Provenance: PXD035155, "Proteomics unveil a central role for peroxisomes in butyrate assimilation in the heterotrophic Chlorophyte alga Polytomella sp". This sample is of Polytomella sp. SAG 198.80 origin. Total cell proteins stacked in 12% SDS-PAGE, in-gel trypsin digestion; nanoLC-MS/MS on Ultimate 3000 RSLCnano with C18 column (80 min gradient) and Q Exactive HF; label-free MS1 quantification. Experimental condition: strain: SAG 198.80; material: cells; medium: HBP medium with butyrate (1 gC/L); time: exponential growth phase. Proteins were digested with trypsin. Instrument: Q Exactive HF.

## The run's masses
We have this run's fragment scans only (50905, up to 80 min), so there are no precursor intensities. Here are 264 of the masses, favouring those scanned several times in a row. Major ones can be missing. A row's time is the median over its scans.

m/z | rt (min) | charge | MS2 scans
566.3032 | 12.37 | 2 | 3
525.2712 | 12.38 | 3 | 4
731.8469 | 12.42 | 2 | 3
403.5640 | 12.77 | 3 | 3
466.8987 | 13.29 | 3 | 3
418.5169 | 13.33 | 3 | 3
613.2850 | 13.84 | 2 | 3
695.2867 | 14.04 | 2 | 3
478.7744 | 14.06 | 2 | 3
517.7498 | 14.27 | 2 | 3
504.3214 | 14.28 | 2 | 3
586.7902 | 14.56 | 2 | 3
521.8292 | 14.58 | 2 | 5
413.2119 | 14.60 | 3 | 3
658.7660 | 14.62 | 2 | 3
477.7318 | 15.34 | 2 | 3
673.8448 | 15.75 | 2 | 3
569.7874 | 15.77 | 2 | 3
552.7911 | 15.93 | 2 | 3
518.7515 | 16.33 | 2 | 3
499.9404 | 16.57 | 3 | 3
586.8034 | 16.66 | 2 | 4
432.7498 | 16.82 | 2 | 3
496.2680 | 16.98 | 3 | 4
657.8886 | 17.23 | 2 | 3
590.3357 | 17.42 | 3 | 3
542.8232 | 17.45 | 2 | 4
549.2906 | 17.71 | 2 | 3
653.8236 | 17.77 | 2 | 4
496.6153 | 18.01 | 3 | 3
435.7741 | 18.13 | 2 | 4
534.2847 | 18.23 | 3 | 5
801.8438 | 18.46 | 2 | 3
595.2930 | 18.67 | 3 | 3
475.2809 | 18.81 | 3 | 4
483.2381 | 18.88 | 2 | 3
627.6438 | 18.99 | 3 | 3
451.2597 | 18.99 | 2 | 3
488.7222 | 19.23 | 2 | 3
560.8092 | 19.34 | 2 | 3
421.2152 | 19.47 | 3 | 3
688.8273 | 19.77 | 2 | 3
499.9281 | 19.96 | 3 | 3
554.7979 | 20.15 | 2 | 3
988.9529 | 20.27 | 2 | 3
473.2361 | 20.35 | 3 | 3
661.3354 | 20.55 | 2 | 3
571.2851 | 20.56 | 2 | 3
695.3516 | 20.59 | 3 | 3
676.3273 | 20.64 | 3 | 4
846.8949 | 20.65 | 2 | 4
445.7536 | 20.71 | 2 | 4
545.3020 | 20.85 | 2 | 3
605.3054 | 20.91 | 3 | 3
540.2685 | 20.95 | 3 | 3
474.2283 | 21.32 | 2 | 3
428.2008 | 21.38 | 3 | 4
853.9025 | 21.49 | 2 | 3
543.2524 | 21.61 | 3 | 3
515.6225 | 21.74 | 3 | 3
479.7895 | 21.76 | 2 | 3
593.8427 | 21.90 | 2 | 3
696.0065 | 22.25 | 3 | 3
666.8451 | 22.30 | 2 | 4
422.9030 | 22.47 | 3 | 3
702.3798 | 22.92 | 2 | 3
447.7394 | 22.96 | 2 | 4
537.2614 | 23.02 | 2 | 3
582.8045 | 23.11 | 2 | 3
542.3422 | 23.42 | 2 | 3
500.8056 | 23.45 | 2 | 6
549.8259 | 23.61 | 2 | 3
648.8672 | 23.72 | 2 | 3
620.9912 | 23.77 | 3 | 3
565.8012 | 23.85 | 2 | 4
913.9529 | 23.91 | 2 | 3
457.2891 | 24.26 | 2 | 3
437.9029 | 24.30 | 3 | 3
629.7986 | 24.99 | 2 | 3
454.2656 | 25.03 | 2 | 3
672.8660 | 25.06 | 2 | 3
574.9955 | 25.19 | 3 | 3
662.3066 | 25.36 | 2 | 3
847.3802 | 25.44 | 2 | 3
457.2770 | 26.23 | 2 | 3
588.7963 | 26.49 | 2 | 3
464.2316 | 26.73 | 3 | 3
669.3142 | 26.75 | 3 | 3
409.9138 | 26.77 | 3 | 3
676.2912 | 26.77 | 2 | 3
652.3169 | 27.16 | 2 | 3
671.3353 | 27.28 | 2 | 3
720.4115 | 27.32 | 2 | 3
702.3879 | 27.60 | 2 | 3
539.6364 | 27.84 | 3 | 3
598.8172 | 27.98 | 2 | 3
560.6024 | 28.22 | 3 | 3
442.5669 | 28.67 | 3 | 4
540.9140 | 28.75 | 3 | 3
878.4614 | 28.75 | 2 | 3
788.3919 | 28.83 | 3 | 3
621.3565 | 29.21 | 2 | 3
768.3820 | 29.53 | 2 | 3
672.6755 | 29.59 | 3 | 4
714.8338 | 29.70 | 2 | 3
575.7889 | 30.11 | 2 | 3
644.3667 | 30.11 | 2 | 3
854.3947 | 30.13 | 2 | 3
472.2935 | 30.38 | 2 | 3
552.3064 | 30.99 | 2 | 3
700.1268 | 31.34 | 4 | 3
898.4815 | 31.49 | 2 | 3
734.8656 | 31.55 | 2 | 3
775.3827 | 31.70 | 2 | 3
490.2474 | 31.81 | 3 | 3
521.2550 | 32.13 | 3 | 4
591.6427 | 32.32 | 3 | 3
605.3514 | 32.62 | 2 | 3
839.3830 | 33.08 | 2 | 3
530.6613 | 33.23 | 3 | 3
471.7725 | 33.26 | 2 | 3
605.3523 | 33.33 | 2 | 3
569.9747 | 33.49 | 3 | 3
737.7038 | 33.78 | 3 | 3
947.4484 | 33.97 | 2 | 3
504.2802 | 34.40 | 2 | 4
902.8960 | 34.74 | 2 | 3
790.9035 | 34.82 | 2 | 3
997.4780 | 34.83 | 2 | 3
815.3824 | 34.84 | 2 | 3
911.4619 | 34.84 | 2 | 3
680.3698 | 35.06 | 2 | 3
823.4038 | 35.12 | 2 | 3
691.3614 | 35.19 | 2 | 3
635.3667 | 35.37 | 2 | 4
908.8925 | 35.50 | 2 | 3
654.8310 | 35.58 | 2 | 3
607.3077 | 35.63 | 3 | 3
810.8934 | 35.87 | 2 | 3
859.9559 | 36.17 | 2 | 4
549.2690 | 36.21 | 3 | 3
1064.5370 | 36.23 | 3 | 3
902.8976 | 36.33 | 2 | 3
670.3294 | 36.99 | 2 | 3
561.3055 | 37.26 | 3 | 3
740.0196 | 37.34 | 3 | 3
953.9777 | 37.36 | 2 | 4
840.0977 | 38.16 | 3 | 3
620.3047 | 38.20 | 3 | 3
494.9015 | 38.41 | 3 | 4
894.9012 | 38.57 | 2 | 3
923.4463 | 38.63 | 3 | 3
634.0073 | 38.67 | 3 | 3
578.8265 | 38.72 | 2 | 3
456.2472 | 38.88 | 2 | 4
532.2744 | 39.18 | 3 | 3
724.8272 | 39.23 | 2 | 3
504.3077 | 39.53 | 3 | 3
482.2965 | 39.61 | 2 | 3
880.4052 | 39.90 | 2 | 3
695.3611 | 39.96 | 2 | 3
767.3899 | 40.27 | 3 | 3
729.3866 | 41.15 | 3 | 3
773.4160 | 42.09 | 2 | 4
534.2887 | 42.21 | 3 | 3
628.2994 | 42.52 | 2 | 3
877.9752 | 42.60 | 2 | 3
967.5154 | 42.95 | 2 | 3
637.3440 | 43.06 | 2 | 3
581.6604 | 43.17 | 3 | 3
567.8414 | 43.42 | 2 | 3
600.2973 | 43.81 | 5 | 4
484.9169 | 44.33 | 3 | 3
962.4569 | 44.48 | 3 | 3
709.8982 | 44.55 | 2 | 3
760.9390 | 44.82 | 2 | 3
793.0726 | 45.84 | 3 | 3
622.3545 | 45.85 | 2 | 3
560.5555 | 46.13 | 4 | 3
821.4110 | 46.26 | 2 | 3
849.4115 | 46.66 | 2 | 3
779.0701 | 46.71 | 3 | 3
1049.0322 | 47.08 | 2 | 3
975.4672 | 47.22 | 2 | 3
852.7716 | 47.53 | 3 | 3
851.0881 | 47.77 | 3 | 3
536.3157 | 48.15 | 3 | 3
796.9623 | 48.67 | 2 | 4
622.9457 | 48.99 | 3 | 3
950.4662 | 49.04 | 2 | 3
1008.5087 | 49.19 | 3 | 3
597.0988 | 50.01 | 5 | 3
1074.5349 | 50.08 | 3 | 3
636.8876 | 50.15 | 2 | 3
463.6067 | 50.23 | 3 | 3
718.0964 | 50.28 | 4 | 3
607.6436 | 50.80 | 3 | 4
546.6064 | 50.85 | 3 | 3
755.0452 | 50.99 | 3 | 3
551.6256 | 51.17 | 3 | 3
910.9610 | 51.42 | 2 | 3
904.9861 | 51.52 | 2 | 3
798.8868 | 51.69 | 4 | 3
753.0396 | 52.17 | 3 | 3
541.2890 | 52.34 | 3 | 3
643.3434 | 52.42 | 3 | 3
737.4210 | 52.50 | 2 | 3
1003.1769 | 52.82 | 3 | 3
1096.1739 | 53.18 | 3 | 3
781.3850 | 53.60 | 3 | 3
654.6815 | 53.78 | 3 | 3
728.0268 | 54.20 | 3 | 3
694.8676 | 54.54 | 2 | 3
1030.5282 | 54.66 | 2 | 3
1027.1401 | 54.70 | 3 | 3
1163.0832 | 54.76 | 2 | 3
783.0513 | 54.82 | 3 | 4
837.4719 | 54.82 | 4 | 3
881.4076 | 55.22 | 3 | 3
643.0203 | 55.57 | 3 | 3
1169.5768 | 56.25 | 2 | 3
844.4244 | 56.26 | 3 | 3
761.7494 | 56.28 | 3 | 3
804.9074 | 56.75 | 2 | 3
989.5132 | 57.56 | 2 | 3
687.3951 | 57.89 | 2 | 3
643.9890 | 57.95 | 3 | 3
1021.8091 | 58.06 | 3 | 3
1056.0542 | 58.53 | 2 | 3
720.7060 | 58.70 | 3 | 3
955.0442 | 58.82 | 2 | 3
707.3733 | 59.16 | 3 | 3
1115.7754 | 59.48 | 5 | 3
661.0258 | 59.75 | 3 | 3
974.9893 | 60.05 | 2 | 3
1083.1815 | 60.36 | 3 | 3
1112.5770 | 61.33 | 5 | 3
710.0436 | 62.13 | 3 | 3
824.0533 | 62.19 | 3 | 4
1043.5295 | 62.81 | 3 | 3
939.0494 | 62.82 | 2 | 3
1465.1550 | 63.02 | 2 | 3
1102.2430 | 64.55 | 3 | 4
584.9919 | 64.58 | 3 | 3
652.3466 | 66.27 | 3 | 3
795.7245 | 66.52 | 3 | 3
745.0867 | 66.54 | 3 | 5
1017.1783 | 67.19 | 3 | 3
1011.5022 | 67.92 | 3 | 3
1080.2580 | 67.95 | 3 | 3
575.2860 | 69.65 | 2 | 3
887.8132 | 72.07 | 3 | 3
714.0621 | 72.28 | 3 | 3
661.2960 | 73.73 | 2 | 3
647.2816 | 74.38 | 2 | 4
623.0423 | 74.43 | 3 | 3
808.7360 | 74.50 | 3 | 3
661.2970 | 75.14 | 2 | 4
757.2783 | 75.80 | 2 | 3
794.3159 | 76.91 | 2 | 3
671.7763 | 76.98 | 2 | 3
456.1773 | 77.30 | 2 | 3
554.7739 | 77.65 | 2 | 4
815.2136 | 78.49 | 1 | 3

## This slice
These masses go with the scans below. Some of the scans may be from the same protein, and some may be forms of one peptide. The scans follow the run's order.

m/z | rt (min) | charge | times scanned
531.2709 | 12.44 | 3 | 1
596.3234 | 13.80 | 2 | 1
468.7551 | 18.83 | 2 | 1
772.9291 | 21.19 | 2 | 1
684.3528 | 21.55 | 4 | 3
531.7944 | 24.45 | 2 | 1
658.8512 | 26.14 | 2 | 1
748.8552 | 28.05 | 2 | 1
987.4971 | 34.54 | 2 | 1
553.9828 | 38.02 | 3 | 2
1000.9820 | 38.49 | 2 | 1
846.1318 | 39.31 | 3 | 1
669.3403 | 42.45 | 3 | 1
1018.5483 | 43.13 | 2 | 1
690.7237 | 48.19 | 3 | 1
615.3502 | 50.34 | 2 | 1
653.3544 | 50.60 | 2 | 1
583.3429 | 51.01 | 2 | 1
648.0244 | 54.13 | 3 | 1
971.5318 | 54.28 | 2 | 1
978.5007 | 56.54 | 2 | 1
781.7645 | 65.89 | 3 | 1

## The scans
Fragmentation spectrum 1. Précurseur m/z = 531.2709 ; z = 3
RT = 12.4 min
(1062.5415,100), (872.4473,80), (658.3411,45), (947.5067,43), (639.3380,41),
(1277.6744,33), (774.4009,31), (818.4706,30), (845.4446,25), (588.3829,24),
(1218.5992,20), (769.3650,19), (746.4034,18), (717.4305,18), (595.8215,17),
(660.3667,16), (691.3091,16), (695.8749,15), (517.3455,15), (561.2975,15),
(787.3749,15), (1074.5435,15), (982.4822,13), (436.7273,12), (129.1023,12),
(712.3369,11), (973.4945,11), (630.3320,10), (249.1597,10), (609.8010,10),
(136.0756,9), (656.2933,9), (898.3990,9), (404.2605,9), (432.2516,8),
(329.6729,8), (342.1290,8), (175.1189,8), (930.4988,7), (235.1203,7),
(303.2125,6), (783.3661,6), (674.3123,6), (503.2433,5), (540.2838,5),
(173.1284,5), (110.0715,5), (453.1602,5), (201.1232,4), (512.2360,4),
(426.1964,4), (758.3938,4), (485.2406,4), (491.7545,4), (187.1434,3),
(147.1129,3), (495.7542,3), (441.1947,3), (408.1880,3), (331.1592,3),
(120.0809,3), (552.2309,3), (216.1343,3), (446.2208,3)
Peak identities:
- 175.12: y1
- 303.21: y2
- 432.25: y3
- 561.30: y4
- 660.37: y5
- 872.45: y7
- 436.73: y7^2
- 973.49: y8
- 1074.54: y9
- 1218.60: y11
- 609.80: y11^2
- 249.16: a2
- 441.19: internal PDVE
- 136.08: Y immonium
Leading candidate: YLPGSTTPDVEEKR, 99%
From: NADP-dependent oxidoreductase domain-containing protein (PPAR00522_LOCUS13246, A0A7S0V932, Polytomella parva)

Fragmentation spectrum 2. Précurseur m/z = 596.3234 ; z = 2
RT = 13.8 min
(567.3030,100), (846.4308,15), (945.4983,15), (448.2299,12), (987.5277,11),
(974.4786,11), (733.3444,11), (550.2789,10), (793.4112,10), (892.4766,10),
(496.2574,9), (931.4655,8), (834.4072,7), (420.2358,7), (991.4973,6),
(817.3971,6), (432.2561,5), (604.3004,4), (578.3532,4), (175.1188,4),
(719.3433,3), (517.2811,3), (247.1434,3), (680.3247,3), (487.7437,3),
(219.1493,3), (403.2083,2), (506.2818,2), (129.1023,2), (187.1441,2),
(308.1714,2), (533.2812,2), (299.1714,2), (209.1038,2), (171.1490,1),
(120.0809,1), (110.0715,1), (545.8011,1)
Peak identities:
- 432.26: y3
- 604.30: y5
- 733.34: y6
- 846.43: y7
- 945.50: y8
- 247.14: b2
- 129.10: y1-18
- 219.15: a2
- 120.08: F immonium
Leading candidate: FVVIEGDERK, 99%
From: Nitroreductase domain-containing protein (PPAR00522_LOCUS21423, A0A7S0VSV4, Polytomella parva)

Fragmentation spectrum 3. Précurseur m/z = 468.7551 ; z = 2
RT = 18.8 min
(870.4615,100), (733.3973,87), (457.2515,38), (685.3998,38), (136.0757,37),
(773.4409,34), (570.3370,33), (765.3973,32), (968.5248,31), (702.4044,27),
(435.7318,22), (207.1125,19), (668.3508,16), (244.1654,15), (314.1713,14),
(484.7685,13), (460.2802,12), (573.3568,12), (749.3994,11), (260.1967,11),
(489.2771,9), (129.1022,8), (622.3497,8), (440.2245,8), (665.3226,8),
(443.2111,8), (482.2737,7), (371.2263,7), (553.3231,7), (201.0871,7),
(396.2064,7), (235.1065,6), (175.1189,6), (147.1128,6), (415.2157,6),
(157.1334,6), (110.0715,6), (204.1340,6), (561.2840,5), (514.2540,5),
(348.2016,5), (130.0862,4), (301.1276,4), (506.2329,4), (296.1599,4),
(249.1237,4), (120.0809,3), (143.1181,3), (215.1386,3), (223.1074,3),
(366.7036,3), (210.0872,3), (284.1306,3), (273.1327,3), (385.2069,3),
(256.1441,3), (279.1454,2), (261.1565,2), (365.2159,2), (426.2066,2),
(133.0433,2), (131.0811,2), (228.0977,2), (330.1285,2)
Peak identities:
- 147.11: y1
- 260.20: y2
- 460.28: y4
- 573.36: y5
- 702.40: y6
- 773.44: y7
- 235.11: b2
- 129.10: y1-18
- 130.09: y1-17
- 371.23: y3-18
- 207.11: a2
- 296.16: internal AEI-18
- 314.17: internal AEI
- 385.21: internal AEIA
- 443.21: internal EIAE
- 136.08: Y immonium
Leading candidate: YAEIAELK, 99%
From: NADP-dependent oxidoreductase domain-containing protein (PPAR00522_LOCUS13246, A0A7S0V932, Polytomella parva)

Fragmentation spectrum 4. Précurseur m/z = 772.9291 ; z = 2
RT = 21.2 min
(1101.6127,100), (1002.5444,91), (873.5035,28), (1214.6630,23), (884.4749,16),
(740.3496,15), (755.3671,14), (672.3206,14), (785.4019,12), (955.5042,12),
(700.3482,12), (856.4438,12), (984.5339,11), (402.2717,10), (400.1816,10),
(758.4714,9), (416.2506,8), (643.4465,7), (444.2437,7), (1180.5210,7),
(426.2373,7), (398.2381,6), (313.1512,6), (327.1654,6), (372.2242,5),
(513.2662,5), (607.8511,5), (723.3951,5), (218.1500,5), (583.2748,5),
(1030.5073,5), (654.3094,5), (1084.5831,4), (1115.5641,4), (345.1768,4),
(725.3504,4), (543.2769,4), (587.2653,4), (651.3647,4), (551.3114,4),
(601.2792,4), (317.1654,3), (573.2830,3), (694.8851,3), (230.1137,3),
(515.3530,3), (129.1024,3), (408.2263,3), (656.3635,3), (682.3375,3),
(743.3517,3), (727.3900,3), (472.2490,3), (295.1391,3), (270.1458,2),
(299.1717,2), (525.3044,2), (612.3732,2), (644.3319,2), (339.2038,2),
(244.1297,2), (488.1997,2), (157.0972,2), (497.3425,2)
Peak identities: nothing assigned
Leading candidate: no peptide assigned

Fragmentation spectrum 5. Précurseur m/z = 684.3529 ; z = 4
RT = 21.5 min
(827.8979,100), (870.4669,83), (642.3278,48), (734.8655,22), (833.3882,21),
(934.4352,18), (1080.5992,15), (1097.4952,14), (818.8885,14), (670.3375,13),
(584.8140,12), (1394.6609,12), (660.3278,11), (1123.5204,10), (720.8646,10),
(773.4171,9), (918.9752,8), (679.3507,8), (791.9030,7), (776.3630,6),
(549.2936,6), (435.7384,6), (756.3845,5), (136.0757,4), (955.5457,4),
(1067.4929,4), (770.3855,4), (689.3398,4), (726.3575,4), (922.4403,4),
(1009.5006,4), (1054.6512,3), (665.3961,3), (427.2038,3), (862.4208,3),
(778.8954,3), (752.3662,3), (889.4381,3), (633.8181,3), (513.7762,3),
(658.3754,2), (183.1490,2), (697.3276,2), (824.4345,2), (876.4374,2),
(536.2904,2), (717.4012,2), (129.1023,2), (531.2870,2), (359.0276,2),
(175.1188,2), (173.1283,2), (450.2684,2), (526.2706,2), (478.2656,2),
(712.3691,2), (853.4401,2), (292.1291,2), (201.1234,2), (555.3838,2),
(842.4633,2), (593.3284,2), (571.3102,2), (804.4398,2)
Peak identities:
- 175.12: y1
- 531.29: y4
- 660.33: y5
- 773.42: y6
- 870.47: y7
- 435.74: y7^2
- 1080.60: y9
- 513.78: b9^2
- 549.29: b10^2
- 584.81: b11^2
- 642.33: b12^2
- 734.87: b14^2
- 770.39: b15^2
- 827.90: b16^2
- 756.38: y6-17
- 853.44: y7-17
- 633.82: b12-17^2
- 726.36: b14-17^2
- 818.89: b16-18^2
- 136.08: Y immonium
Leading candidate: RYVPRPGAEAADGQADPIPLEEQVR, 99%
From: NADP-dependent oxidoreductase domain-containing protein (PPAR00522_LOCUS13246, A0A7S0V932, Polytomella parva)

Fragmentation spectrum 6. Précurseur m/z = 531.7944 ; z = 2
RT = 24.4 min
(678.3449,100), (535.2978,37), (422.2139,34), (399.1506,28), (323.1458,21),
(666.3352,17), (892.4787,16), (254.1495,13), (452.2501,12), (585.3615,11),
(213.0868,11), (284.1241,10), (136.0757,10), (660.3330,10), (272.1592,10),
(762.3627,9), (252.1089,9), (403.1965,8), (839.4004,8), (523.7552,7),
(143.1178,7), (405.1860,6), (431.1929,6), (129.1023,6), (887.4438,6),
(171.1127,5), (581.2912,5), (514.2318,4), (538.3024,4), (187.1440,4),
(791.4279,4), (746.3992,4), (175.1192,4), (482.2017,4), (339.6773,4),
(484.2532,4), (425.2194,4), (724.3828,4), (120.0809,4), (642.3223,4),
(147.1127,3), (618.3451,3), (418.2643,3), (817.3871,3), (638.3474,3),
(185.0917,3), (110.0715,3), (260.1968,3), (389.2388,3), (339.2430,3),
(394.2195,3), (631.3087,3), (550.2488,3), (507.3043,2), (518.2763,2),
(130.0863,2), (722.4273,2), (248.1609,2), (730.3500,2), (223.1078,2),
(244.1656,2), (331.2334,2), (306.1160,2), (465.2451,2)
Peak identities:
- 147.11: y1
- 248.16: y2
- 452.25: y4
- 581.29: y5
- 678.34: y6
- 339.68: y6^2
- 791.43: y7
- 892.48: y8
- 171.11: b2
- 272.16: b3
- 129.10: y1-18
- 130.09: y1-17
- 660.33: y6-18
- 254.15: b3-18
- 143.12: a2
- 244.17: a3
- 284.12: internal PEG
- 431.19: internal PEGF
- 120.08: F immonium
Leading candidate: AVTIPEGFTK, 99%
From: 20 kDa chaperonin, chloroplastic (PPAR00522_LOCUS6160, A0A7S0UWH3, Polytomella parva)

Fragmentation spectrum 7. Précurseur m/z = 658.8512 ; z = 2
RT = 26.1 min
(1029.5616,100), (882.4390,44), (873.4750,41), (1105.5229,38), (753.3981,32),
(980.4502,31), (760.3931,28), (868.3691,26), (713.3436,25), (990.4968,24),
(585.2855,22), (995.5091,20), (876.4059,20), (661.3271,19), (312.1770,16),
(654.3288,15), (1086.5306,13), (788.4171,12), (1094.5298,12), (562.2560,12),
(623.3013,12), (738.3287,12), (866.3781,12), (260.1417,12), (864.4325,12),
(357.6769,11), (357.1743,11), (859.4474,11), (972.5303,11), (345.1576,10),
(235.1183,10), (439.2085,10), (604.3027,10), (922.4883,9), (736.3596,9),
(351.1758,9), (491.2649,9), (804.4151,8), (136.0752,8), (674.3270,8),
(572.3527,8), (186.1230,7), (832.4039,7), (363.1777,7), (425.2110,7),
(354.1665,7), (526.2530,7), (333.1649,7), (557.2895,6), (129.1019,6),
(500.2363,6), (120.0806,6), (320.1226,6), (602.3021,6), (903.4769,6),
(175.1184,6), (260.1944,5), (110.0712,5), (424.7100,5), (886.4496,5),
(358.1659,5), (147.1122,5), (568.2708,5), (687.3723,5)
Peak identities:
- 175.12: y1
- 562.26: y5
- 661.33: y6
- 760.39: y7
- 873.48: y8
- 1029.56: y10
- 345.16: b3
- 260.14: a2
Leading candidate: C[Propionamide]IGVLVVGQSDR, 70%; another sequence or form, 30%
From: Nitroreductase domain-containing protein (PPAR00522_LOCUS21423, A0A7S0VSV4, Polytomella parva), if the peptide is right

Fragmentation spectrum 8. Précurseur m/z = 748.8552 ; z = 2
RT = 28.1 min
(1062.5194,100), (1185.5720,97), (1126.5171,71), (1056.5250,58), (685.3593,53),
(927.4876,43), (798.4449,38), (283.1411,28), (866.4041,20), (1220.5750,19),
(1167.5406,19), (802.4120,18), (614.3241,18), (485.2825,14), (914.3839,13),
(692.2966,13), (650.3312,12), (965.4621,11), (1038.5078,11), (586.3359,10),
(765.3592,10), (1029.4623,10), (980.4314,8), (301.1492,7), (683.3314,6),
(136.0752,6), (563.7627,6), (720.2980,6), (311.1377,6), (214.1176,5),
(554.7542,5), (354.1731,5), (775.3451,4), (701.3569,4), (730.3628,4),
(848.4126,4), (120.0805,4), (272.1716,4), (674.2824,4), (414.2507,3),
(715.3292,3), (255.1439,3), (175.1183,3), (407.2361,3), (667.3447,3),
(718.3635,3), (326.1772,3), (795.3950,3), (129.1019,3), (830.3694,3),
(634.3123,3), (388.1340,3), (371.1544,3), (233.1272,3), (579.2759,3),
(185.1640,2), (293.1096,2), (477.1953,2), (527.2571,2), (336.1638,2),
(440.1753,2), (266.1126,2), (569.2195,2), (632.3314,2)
Peak identities:
- 175.12: y1
- 272.17: y2
- 485.28: y5
- 614.32: y6
- 685.36: y7
- 798.44: y8
- 927.49: y9
- 1056.53: y10
- 1185.57: y11
- 311.14: b2
- 440.18: b3
- 569.22: b4
- 255.14: y2-17
- 326.18: y3-17
- 667.34: y7-18
- 1038.51: y10-18
- 283.14: a2
- 214.12: internal AAA
- 388.13: internal EEE
- 120.08: F immonium
- 136.08: Y immonium
Leading candidate: FYEEELAEAAAPR at M+1, 99%
From: NADP-dependent oxidoreductase domain-containing protein (PPAR00522_LOCUS13246, A0A7S0V932, Polytomella parva)

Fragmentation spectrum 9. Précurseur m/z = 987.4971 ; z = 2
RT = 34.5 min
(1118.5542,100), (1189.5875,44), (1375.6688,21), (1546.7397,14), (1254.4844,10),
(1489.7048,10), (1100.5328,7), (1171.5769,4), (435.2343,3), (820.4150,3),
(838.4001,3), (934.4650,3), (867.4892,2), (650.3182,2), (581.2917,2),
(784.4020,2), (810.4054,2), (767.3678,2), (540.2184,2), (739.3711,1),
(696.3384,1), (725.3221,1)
Peak identities:
- 435.23: y3
- 650.32: y5
- 820.42: y7
- 934.47: y8
- 1118.55: y10
- 1189.59: y11
- 1375.67: y12
- 1489.70: y13
- 1546.74: y14
- 784.40: b7
- 1100.53: y10-18
- 1171.58: y11-18
- 581.29: b6-17
- 767.37: b7-17
- 838.40: b8-17
Leading candidate: LLEAGNWAPSNGLSQPYR at M+1, 99%
From: Nitroreductase domain-containing protein (PPAR00522_LOCUS6584, A0A7S0UZA5, Polytomella parva)

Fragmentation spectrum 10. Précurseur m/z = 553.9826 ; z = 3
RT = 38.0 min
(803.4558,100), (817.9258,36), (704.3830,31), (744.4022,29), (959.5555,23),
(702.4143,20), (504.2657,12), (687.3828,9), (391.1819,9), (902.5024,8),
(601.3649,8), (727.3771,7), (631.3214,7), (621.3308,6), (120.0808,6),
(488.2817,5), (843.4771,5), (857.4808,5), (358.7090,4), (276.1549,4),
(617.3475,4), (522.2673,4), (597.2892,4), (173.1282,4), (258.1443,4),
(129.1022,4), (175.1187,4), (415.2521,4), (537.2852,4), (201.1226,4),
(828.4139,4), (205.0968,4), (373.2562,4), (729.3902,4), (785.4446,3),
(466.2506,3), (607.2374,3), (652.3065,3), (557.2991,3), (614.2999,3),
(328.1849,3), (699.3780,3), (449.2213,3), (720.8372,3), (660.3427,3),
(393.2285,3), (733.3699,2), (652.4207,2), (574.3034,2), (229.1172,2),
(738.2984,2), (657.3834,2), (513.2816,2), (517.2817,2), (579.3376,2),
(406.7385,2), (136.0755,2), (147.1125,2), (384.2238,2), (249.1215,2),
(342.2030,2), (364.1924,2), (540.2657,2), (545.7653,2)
Peak identities:
- 147.11: y1
- 276.15: y2
- 391.18: y3
- 504.27: y4
- 617.35: y5
- 704.38: y6
- 803.46: y7
- 129.10: b2^2
- 517.28: b4
- 631.32: b5
- 744.40: b6
- 857.48: b7
- 258.14: y2-18
- 785.44: y7-18
- 393.23: y7-18^2
- 614.30: b5-17
- 727.38: b6-17
- 364.19: b6-17^2
- 173.13: internal SL-28
- 201.12: internal SL
- 229.12: internal ID
- 342.20: internal LID
Leading candidate: KKMENLIVSLIDEK, 99%
From: Nitroreductase domain-containing protein (PPAR00522_LOCUS21423, A0A7S0VSV4, Polytomella parva)

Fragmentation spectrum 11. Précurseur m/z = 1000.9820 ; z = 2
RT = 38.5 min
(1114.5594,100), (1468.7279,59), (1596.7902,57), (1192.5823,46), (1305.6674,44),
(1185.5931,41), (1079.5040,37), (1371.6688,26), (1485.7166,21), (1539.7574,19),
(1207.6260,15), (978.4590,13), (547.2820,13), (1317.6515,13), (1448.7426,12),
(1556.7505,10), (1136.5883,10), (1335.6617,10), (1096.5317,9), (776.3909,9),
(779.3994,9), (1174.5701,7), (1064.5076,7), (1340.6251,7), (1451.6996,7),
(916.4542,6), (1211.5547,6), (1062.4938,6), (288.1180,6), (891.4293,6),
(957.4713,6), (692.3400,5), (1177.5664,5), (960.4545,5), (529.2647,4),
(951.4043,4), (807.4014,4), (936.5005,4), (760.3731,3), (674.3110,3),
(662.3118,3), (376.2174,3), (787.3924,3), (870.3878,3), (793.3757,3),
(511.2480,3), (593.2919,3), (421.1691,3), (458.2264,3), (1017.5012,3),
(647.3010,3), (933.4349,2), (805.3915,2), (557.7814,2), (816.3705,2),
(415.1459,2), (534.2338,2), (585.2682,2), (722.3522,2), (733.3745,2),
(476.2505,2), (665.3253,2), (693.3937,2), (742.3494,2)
Peak identities:
- 779.40: y7
- 916.45: y8
- 1017.50: y9
- 1114.56: y10
- 557.78: y10^2
- 1185.59: y11
- 593.29: y11^2
- 1371.67: y12
- 1485.72: y13
- 1556.75: y14
- 816.37: b7
- 805.39: y15-18^2
- 288.12: internal SEA
Leading candidate: MLEAANWAPTHGLSEAFR, 90%
From: Nitroreductase domain-containing protein (PPAR00522_LOCUS21423, A0A7S0VSV4, Polytomella parva)

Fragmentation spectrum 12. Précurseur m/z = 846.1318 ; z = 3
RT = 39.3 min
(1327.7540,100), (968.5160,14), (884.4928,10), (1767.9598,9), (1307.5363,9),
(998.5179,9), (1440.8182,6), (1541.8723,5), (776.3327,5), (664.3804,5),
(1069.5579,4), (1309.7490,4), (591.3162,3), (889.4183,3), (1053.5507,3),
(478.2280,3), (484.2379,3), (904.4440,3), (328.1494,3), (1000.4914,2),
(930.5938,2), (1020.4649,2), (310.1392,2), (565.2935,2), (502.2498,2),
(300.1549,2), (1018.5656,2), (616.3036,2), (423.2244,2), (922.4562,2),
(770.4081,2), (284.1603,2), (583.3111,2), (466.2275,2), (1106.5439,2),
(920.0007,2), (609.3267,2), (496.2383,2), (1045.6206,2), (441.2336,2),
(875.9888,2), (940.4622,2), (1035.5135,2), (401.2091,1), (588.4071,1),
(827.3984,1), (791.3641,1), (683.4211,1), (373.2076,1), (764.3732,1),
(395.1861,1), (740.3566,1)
Peak identities:
- 588.41: y5
- 930.59: y8
- 1045.62: y9
- 1327.75: y12
- 664.38: y12^2
- 1440.82: y13
- 1541.87: y14
- 1767.96: y16
- 884.49: y16^2
- 920.00: y17^2
- 373.21: b4
- 502.25: b5
- 1309.75: y12-18
- 875.99: y16-17^2
- 284.16: b3-18
- 484.24: b5-18
- 583.31: b6-18
- 300.15: internal VAE
- 310.14: internal PET-18
- 328.15: internal PET
- 441.23: internal PETI
- 496.24: internal PAPET
Leading candidate: TTVAEVPAPETIPNADQTLSLIKK, 90%
From: Nitroreductase domain-containing protein (PPAR00522_LOCUS21423, A0A7S0VSV4, Polytomella parva)

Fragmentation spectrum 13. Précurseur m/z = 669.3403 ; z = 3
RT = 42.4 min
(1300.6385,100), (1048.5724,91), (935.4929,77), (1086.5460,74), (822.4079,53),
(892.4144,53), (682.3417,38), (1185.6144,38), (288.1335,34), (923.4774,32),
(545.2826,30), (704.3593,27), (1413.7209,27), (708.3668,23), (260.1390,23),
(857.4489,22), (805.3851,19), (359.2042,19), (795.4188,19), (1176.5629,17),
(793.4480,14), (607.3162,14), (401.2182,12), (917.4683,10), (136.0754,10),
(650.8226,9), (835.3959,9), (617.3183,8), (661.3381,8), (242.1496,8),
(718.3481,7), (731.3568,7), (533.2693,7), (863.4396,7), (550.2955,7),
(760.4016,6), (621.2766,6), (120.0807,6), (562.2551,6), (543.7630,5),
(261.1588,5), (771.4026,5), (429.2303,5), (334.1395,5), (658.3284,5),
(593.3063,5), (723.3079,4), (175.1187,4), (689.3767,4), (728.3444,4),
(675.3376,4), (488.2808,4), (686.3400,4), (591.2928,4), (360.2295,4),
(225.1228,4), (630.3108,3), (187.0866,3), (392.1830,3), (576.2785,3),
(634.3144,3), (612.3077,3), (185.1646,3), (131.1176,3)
Peak identities:
- 175.12: y1
- 359.20: y3
- 545.28: y4
- 682.34: y5
- 795.42: y6
- 923.48: y7
- 1086.55: y8
- 1185.61: y9
- 593.31: y9^2
- 1300.64: y10
- 650.82: y10^2
- 1413.72: y11
- 242.15: b2
- 225.12: b2-17
- 392.18: internal YID
- 136.08: Y immonium
Leading candidate: LQTSYIDVYQIHWPSR, 99%
From: NADP-dependent oxidoreductase domain-containing protein (PPAR00522_LOCUS13246, A0A7S0V932, Polytomella parva)

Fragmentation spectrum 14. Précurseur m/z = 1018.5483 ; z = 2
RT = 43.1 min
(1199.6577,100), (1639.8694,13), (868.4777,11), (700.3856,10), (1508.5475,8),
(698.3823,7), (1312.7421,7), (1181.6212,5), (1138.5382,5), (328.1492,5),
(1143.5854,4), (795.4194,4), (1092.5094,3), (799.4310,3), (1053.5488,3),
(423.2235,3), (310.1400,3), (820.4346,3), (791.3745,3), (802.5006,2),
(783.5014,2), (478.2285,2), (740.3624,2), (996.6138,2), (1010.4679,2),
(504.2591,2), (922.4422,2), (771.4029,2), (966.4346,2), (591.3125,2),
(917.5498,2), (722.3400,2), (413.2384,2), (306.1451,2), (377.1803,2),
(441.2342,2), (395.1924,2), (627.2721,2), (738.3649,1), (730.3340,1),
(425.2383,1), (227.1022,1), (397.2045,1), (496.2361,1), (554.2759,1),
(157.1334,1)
Peak identities:
- 802.50: y7
- 1199.66: y11
- 1312.74: y12
- 1639.87: y15
- 820.43: y15^2
- 397.20: b4
- 1181.62: y11-18
- 698.38: y13-18^2
- 227.10: internal PE
- 310.14: internal PET-18
- 328.15: internal PET
- 395.19: internal PAPE
- 441.23: internal PETI
- 496.24: internal PAPET
- 627.27: internal PNADQT
Leading candidate: EVPAPETIPNADQTLSLIK, 60%; another sequence or form, 40%
From: Nitroreductase domain-containing protein (PPAR00522_LOCUS21423, A0A7S0VSV4, Polytomella parva), if the peptide is right

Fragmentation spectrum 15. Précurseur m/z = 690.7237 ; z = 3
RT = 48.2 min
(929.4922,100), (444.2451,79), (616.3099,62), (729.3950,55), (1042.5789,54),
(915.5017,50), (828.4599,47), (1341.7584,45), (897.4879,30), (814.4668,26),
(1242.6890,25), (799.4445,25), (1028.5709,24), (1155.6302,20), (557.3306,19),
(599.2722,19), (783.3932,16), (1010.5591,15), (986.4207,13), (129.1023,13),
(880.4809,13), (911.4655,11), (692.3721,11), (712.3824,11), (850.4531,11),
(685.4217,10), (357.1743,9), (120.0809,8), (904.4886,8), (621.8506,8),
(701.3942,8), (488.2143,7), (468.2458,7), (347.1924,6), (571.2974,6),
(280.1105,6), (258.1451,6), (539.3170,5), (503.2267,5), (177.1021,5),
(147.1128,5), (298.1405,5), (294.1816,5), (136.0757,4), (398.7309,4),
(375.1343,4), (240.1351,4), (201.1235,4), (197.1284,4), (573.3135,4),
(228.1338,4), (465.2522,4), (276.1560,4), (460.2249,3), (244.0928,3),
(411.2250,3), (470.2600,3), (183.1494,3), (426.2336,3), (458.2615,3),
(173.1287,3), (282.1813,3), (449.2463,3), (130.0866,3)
Peak identities:
- 147.11: y1
- 276.16: y2
- 347.19: y3
- 444.25: y4
- 557.33: y5
- 685.42: y6
- 814.47: y7
- 929.49: y8
- 465.25: y8^2
- 1042.58: y9
- 1242.69: y11
- 621.85: y11^2
- 1341.76: y12
- 503.23: b4
- 616.31: b5
- 729.40: b6
- 828.46: b7
- 915.50: b8
- 1028.57: b9
- 129.10: y1-18
- 130.09: y1-17
- 258.15: y2-18
- 426.23: y4-18
- 539.32: y5-18
- 398.73: y7-18^2
- 897.49: b8-18
- 449.25: b8-18^2
- 1010.56: b9-18
- 173.13: internal SL-28
- 201.12: internal SL
- 228.13: internal NL
- 244.09: internal EN
- 282.18: internal LPA
- 298.14: internal PAE
- 357.17: internal ENL
- 375.13: internal MEN
- 411.23: internal LPAE
- 470.26: internal ENLI
- 488.21: internal MENL
Leading candidate: KMENLIVSLIDEKLPAEK, 99%
From: Nitroreductase domain-containing protein (PPAR00522_LOCUS21423, A0A7S0VSV4, Polytomella parva)

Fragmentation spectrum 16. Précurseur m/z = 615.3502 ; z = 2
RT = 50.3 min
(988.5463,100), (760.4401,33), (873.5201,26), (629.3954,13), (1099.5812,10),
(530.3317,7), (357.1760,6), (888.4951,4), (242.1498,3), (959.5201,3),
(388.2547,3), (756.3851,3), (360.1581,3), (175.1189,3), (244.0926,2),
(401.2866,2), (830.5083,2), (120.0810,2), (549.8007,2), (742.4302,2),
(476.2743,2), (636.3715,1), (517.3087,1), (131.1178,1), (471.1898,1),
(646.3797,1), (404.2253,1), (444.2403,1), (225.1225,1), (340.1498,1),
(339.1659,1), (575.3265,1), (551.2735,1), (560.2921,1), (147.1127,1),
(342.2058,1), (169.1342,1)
Peak identities:
- 175.12: y1
- 401.29: y3
- 530.33: y4
- 629.40: y5
- 760.44: y6
- 873.52: y7
- 988.55: y8
- 242.15: b2
- 357.18: b3
- 742.43: y6-18
- 1099.58: y9-17
- 549.80: y9-18^2
- 225.12: b2-17
- 339.17: b3-18
- 340.15: b3-17
- 244.09: internal QD
- 360.16: internal DIM
Leading candidate: LQDIMVELLR, 99%
From: Nitroreductase domain-containing protein (PPAR00522_LOCUS6584, A0A7S0UZA5, Polytomella parva)

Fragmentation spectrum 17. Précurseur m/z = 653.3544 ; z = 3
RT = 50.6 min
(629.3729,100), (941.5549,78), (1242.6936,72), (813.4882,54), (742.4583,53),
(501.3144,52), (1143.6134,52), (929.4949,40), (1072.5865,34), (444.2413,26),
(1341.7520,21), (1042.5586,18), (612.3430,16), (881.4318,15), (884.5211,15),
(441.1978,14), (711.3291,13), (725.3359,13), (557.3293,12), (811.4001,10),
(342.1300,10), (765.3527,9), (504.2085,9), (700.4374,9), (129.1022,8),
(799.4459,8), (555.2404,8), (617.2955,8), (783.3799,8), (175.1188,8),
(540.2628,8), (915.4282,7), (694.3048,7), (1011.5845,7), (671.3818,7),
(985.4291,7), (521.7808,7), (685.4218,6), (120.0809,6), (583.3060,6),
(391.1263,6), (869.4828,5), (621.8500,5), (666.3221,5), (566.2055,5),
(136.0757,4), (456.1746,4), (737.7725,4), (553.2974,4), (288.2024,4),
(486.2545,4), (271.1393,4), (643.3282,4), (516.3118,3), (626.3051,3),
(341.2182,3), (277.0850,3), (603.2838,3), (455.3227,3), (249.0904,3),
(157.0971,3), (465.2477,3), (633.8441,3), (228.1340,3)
Compared with scan 15, this peptide measures about 112.11 Da lighter. Recurring here: scan 15's y5, y6, y8, y8^2, y9, y11, y11^2 and y12. Shifted by that mass: that scan's b4 to 391.13 (b3 here), b5 to 504.21 (b4 here), b6 to 617.30 (b5 here).
Peak identities:
- 444.24: y4
- 557.33: y5
- 685.42: y6
- 929.49: y8
- 465.25: y8^2
- 1042.56: y9
- 1242.69: y11
- 621.85: y11^2
- 1341.75: y12
- 671.38: y12^2
- 277.09: b2
- 391.13: b3
- 504.21: b4
- 617.30: b5
- 129.10: y1-18
- 553.30: b5-64
- 249.09: a2
- 341.22: internal NLI
- 486.25: internal IDEK
Leading candidate: M[Oxidation]ENLIVSLIDEKLPAEK, 99%
From: Nitroreductase domain-containing protein (PPAR00522_LOCUS21423, A0A7S0VSV4, Polytomella parva)

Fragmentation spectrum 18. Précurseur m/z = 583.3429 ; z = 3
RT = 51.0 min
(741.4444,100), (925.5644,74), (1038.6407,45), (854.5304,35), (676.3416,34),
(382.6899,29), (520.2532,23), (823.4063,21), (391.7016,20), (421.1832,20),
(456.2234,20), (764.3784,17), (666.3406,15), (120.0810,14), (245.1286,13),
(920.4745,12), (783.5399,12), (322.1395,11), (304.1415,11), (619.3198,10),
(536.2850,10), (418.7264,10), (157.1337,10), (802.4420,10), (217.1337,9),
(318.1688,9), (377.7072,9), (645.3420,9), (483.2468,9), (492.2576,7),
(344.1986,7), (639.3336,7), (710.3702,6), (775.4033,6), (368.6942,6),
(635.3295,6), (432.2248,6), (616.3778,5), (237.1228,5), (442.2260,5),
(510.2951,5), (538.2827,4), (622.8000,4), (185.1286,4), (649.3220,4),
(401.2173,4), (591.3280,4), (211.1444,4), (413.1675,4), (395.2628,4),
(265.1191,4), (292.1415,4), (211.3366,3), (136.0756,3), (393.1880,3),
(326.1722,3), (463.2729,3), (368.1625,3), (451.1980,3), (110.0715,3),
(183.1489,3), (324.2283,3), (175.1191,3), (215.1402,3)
Peak identities:
- 175.12: y1
- 741.44: y6
- 854.53: y7
- 925.56: y8
- 1038.64: y9
- 185.13: b2
- 710.37: b7
- 616.38: y11-17^2
- 157.13: a2
- 324.23: internal PLL
- 326.17: internal DPL
- 395.26: internal PLLA
- 413.17: internal AEDP
Leading candidate: AIAEDPLLALPMLKPR, 90%
From: Dynamin N-terminal domain-containing protein (PPAR00522_LOCUS1543, A0A7S0UNL7, Polytomella parva)

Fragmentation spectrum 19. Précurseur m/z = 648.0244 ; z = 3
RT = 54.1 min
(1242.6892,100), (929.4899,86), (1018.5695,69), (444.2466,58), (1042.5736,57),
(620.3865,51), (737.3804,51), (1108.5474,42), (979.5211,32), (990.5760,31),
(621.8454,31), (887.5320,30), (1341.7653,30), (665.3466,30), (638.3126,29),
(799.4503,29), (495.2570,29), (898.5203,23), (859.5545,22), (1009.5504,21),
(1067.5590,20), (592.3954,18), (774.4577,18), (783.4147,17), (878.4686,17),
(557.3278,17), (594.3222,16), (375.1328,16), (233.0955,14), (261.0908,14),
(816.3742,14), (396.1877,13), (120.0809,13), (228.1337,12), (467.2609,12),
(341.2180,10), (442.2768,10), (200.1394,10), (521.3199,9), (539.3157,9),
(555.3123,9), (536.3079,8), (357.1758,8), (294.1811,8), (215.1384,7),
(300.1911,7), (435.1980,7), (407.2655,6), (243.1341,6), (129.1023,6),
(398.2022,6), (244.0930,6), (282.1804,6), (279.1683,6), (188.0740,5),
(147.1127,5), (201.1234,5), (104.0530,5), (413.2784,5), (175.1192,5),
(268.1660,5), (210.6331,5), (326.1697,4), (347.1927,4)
Relative to scan 17, the neutral mass is about 15.99 Da lighter. The peaks in common include that scan's y4, y5, y8, y9, y11, y11^2 and y12. Shifted by that mass: scan 17's b2 to 261.09, b3 to 375.13.
Peak identities:
- 147.11: y1
- 347.19: y3
- 444.25: y4
- 557.33: y5
- 279.17: y5^2
- 929.49: y8
- 1042.57: y9
- 1242.69: y11
- 621.85: y11^2
- 1341.77: y12
- 261.09: b2
- 375.13: b3
- 129.10: y1-18
- 539.32: y5-18
- 233.10: a2
- 282.18: internal LPA
- 300.19: internal IVS
- 341.22: internal NLI
- 357.18: internal ENL
- 413.28: internal LIVS
- 104.05: M immonium
Leading candidate: MENLIVSLIDEKLPAEK, 99%
From: Nitroreductase domain-containing protein (PPAR00522_LOCUS21423, A0A7S0VSV4, Polytomella parva)
Probable co-eluting peptide: IEPPSNVVETNVEELFK, 3+, precursor 648.67. Ions: b2 243.13, y2 294.18, y3 407.27, y4 536.31, b6 638.31, y5 665.35, b7 737.38, y9 1108.55

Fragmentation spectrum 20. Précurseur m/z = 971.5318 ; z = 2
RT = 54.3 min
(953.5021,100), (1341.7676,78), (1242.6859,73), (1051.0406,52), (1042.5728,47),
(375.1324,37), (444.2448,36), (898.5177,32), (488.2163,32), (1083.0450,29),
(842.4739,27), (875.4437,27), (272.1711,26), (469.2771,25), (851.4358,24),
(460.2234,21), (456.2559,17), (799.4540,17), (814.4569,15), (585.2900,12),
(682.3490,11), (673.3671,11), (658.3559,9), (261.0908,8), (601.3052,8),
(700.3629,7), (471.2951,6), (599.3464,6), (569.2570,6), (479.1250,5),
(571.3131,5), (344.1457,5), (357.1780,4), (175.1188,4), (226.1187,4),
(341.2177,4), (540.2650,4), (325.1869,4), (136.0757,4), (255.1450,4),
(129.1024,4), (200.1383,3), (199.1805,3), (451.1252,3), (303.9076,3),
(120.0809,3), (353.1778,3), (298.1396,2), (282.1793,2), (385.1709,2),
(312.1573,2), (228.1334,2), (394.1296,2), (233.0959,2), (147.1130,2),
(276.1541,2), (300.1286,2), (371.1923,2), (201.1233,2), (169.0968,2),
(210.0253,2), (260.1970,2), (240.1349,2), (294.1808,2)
Same neutral mass as scan 19, in a different charge state and at about the same time. Shared peaks include that scan's b2, b3, y1, y4, y9, y11 and y12.
Peak identities:
- 147.11: y1
- 276.15: y2
- 444.24: y4
- 814.46: y7
- 1042.57: y9
- 1242.69: y11
- 1341.77: y12
- 261.09: b2
- 375.13: b3
- 488.22: b4
- 601.31: b5
- 700.36: b6
- 129.10: y1-18
- 682.35: b6-18
- 233.10: a2
- 460.22: a4
- 282.18: internal LPA
- 298.14: internal PAE
- 341.22: internal NLI
- 357.18: internal ENL
Leading candidate: MENLIVSLIDEKLPAEK, 99%
From: Nitroreductase domain-containing protein (PPAR00522_LOCUS21423, A0A7S0VSV4, Polytomella parva)

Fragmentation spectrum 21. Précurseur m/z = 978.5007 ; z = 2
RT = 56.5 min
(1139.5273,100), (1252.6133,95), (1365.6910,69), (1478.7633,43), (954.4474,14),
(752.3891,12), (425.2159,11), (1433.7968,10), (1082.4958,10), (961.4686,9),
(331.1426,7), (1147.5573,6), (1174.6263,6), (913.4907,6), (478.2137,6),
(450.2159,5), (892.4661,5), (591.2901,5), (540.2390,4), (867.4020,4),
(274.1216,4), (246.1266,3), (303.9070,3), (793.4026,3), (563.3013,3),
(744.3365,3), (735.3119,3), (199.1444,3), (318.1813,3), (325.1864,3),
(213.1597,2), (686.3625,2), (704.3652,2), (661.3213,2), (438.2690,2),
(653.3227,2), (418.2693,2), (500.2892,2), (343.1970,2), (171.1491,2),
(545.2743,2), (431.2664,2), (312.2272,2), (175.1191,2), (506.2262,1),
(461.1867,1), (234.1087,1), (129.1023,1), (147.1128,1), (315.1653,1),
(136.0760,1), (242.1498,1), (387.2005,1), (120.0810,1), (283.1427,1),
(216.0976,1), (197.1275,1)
Peak identities:
- 175.12: y1
- 425.22: y3
- 540.24: y4
- 653.32: y5
- 752.39: y6
- 954.45: y8
- 1082.50: y9
- 1139.53: y10
- 1252.61: y11
- 1365.69: y12
- 1478.76: y13
- 274.12: b2
- 331.14: b3
- 478.21: b4
- 591.29: b5
- 686.36: b6-18
- 246.13: a2
- 450.22: a4
- 563.30: a5
- 213.16: internal VI
- 216.10: internal QS
- 318.18: internal LGF
- 431.27: internal LGFL
- 120.08: F immonium
- 136.08: Y immonium
Leading candidate: C[Carbamidomethyl]LGFLILGQSDVIDSYR, 99%
From: Nitroreductase domain-containing protein (PPAR00522_LOCUS6584, A0A7S0UZA5, Polytomella parva)

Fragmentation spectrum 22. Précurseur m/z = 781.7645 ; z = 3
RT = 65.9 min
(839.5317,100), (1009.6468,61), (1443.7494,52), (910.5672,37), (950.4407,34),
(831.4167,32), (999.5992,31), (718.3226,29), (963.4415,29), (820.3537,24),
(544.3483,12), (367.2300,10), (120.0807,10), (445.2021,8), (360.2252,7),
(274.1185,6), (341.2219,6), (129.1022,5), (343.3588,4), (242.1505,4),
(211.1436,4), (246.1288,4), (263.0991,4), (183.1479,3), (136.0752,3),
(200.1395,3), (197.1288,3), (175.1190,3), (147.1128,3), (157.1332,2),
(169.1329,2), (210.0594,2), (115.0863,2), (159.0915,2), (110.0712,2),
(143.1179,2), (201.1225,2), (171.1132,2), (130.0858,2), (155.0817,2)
Peak identities:
- 147.11: y1
- 360.23: y4
- 544.35: y6
- 839.53: y9
- 910.57: y10
- 1009.65: y11
- 274.12: b2
- 718.32: b6
- 831.42: b7
- 129.10: y1-18
- 130.09: y1-17
- 200.14: y2-18
- 201.12: y2-17
- 246.13: a2
- 143.12: internal AV-28
- 169.13: internal PV-28
- 171.11: internal AV
- 197.13: internal PV
- 242.15: internal AAV
- 120.08: F immonium
Leading candidate: VC[Propionamide]PM[Oxidation]SLLFDAAVVAPVVAIAAAK, 35%; another sequence or form, 65%
From: Nitroreductase domain-containing protein (PPAR00522_LOCUS21423, A0A7S0VSV4, Polytomella parva), if the peptide is right

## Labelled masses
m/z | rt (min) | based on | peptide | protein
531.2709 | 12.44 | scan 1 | YLPGSTTPDVEEKR | NADP-dependent oxidoreductase domain-containing protein (A0A7S0V932)
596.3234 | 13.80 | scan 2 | FVVIEGDERK | Nitroreductase domain-containing protein (A0A7S0VSV4)
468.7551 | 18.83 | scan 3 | YAEIAELK | NADP-dependent oxidoreductase domain-containing protein (A0A7S0V932)
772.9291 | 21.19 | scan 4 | unknown | -
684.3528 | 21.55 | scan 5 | RYVPRPGAEAADGQADPIPLEEQVR | NADP-dependent oxidoreductase domain-containing protein (A0A7S0V932)
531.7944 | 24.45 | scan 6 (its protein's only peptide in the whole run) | AVTIPEGFTK | 20 kDa chaperonin, chloroplastic (A0A7S0UWH3) (rests on one peptide)
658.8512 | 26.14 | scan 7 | C[Propionamide]IGVLVVGQSDR (uncertain) | Nitroreductase domain-containing protein (A0A7S0VSV4), if the peptide is right
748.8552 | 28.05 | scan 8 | FYEEELAEAAAPR at M+1 | NADP-dependent oxidoreductase domain-containing protein (A0A7S0V932)
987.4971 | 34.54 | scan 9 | LLEAGNWAPSNGLSQPYR at M+1 | Nitroreductase domain-containing protein (A0A7S0UZA5)
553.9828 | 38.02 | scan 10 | KKMENLIVSLIDEK | Nitroreductase domain-containing protein (A0A7S0VSV4)
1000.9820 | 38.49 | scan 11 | MLEAANWAPTHGLSEAFR | Nitroreductase domain-containing protein (A0A7S0VSV4)
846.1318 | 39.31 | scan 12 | TTVAEVPAPETIPNADQTLSLIKK | Nitroreductase domain-containing protein (A0A7S0VSV4)
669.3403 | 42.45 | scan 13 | LQTSYIDVYQIHWPSR | NADP-dependent oxidoreductase domain-containing protein (A0A7S0V932)
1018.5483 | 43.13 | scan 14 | EVPAPETIPNADQTLSLIK (uncertain) | Nitroreductase domain-containing protein (A0A7S0VSV4), if the peptide is right
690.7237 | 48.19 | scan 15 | KMENLIVSLIDEKLPAEK | Nitroreductase domain-containing protein (A0A7S0VSV4)
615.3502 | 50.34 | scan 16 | LQDIMVELLR | Nitroreductase domain-containing protein (A0A7S0UZA5)
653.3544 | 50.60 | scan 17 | M[Oxidation]ENLIVSLIDEKLPAEK | Nitroreductase domain-containing protein (A0A7S0VSV4)
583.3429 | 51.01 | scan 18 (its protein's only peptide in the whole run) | AIAEDPLLALPMLKPR | Dynamin N-terminal domain-containing protein (A0A7S0UNL7) (rests on one peptide)
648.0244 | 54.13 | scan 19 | MENLIVSLIDEKLPAEK | Nitroreductase domain-containing protein (A0A7S0VSV4)
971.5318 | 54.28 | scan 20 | MENLIVSLIDEKLPAEK | Nitroreductase domain-containing protein (A0A7S0VSV4)
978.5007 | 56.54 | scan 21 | C[Carbamidomethyl]LGFLILGQSDVIDSYR | Nitroreductase domain-containing protein (A0A7S0UZA5)
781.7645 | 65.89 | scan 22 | VC[Propionamide]PM[Oxidation]SLLFDAAVVAPVVAIAAAK (only a guess) | Nitroreductase domain-containing protein (A0A7S0VSV4), if the peptide is right

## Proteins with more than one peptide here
- Scans 1, 3, 5, 8 and 13: 5 peptides of NADP-dependent oxidoreductase domain-containing protein (PPAR00522_LOCUS13246, A0A7S0V932, Polytomella parva). These scans cover residues 134-149, 158-182, 234-246, 267-280 and 305-312 of its 376 residues.
- Scans 2, 10, 11, 12, 15, 17, 19 and 20: 6 peptides of Nitroreductase domain-containing protein (PPAR00522_LOCUS21423, A0A7S0VSV4, Polytomella parva). These scans cover residues 76-99 and 121-166 of its 287 residues. Scans 7, 14 and 22 may belong here too.
- Scans 9, 16 and 21: 3 peptides of Nitroreductase domain-containing protein (PPAR00522_LOCUS6584, A0A7S0UZA5, Polytomella parva). These scans cover residues 117-134, 146-155 and 258-274 of its 288 residues.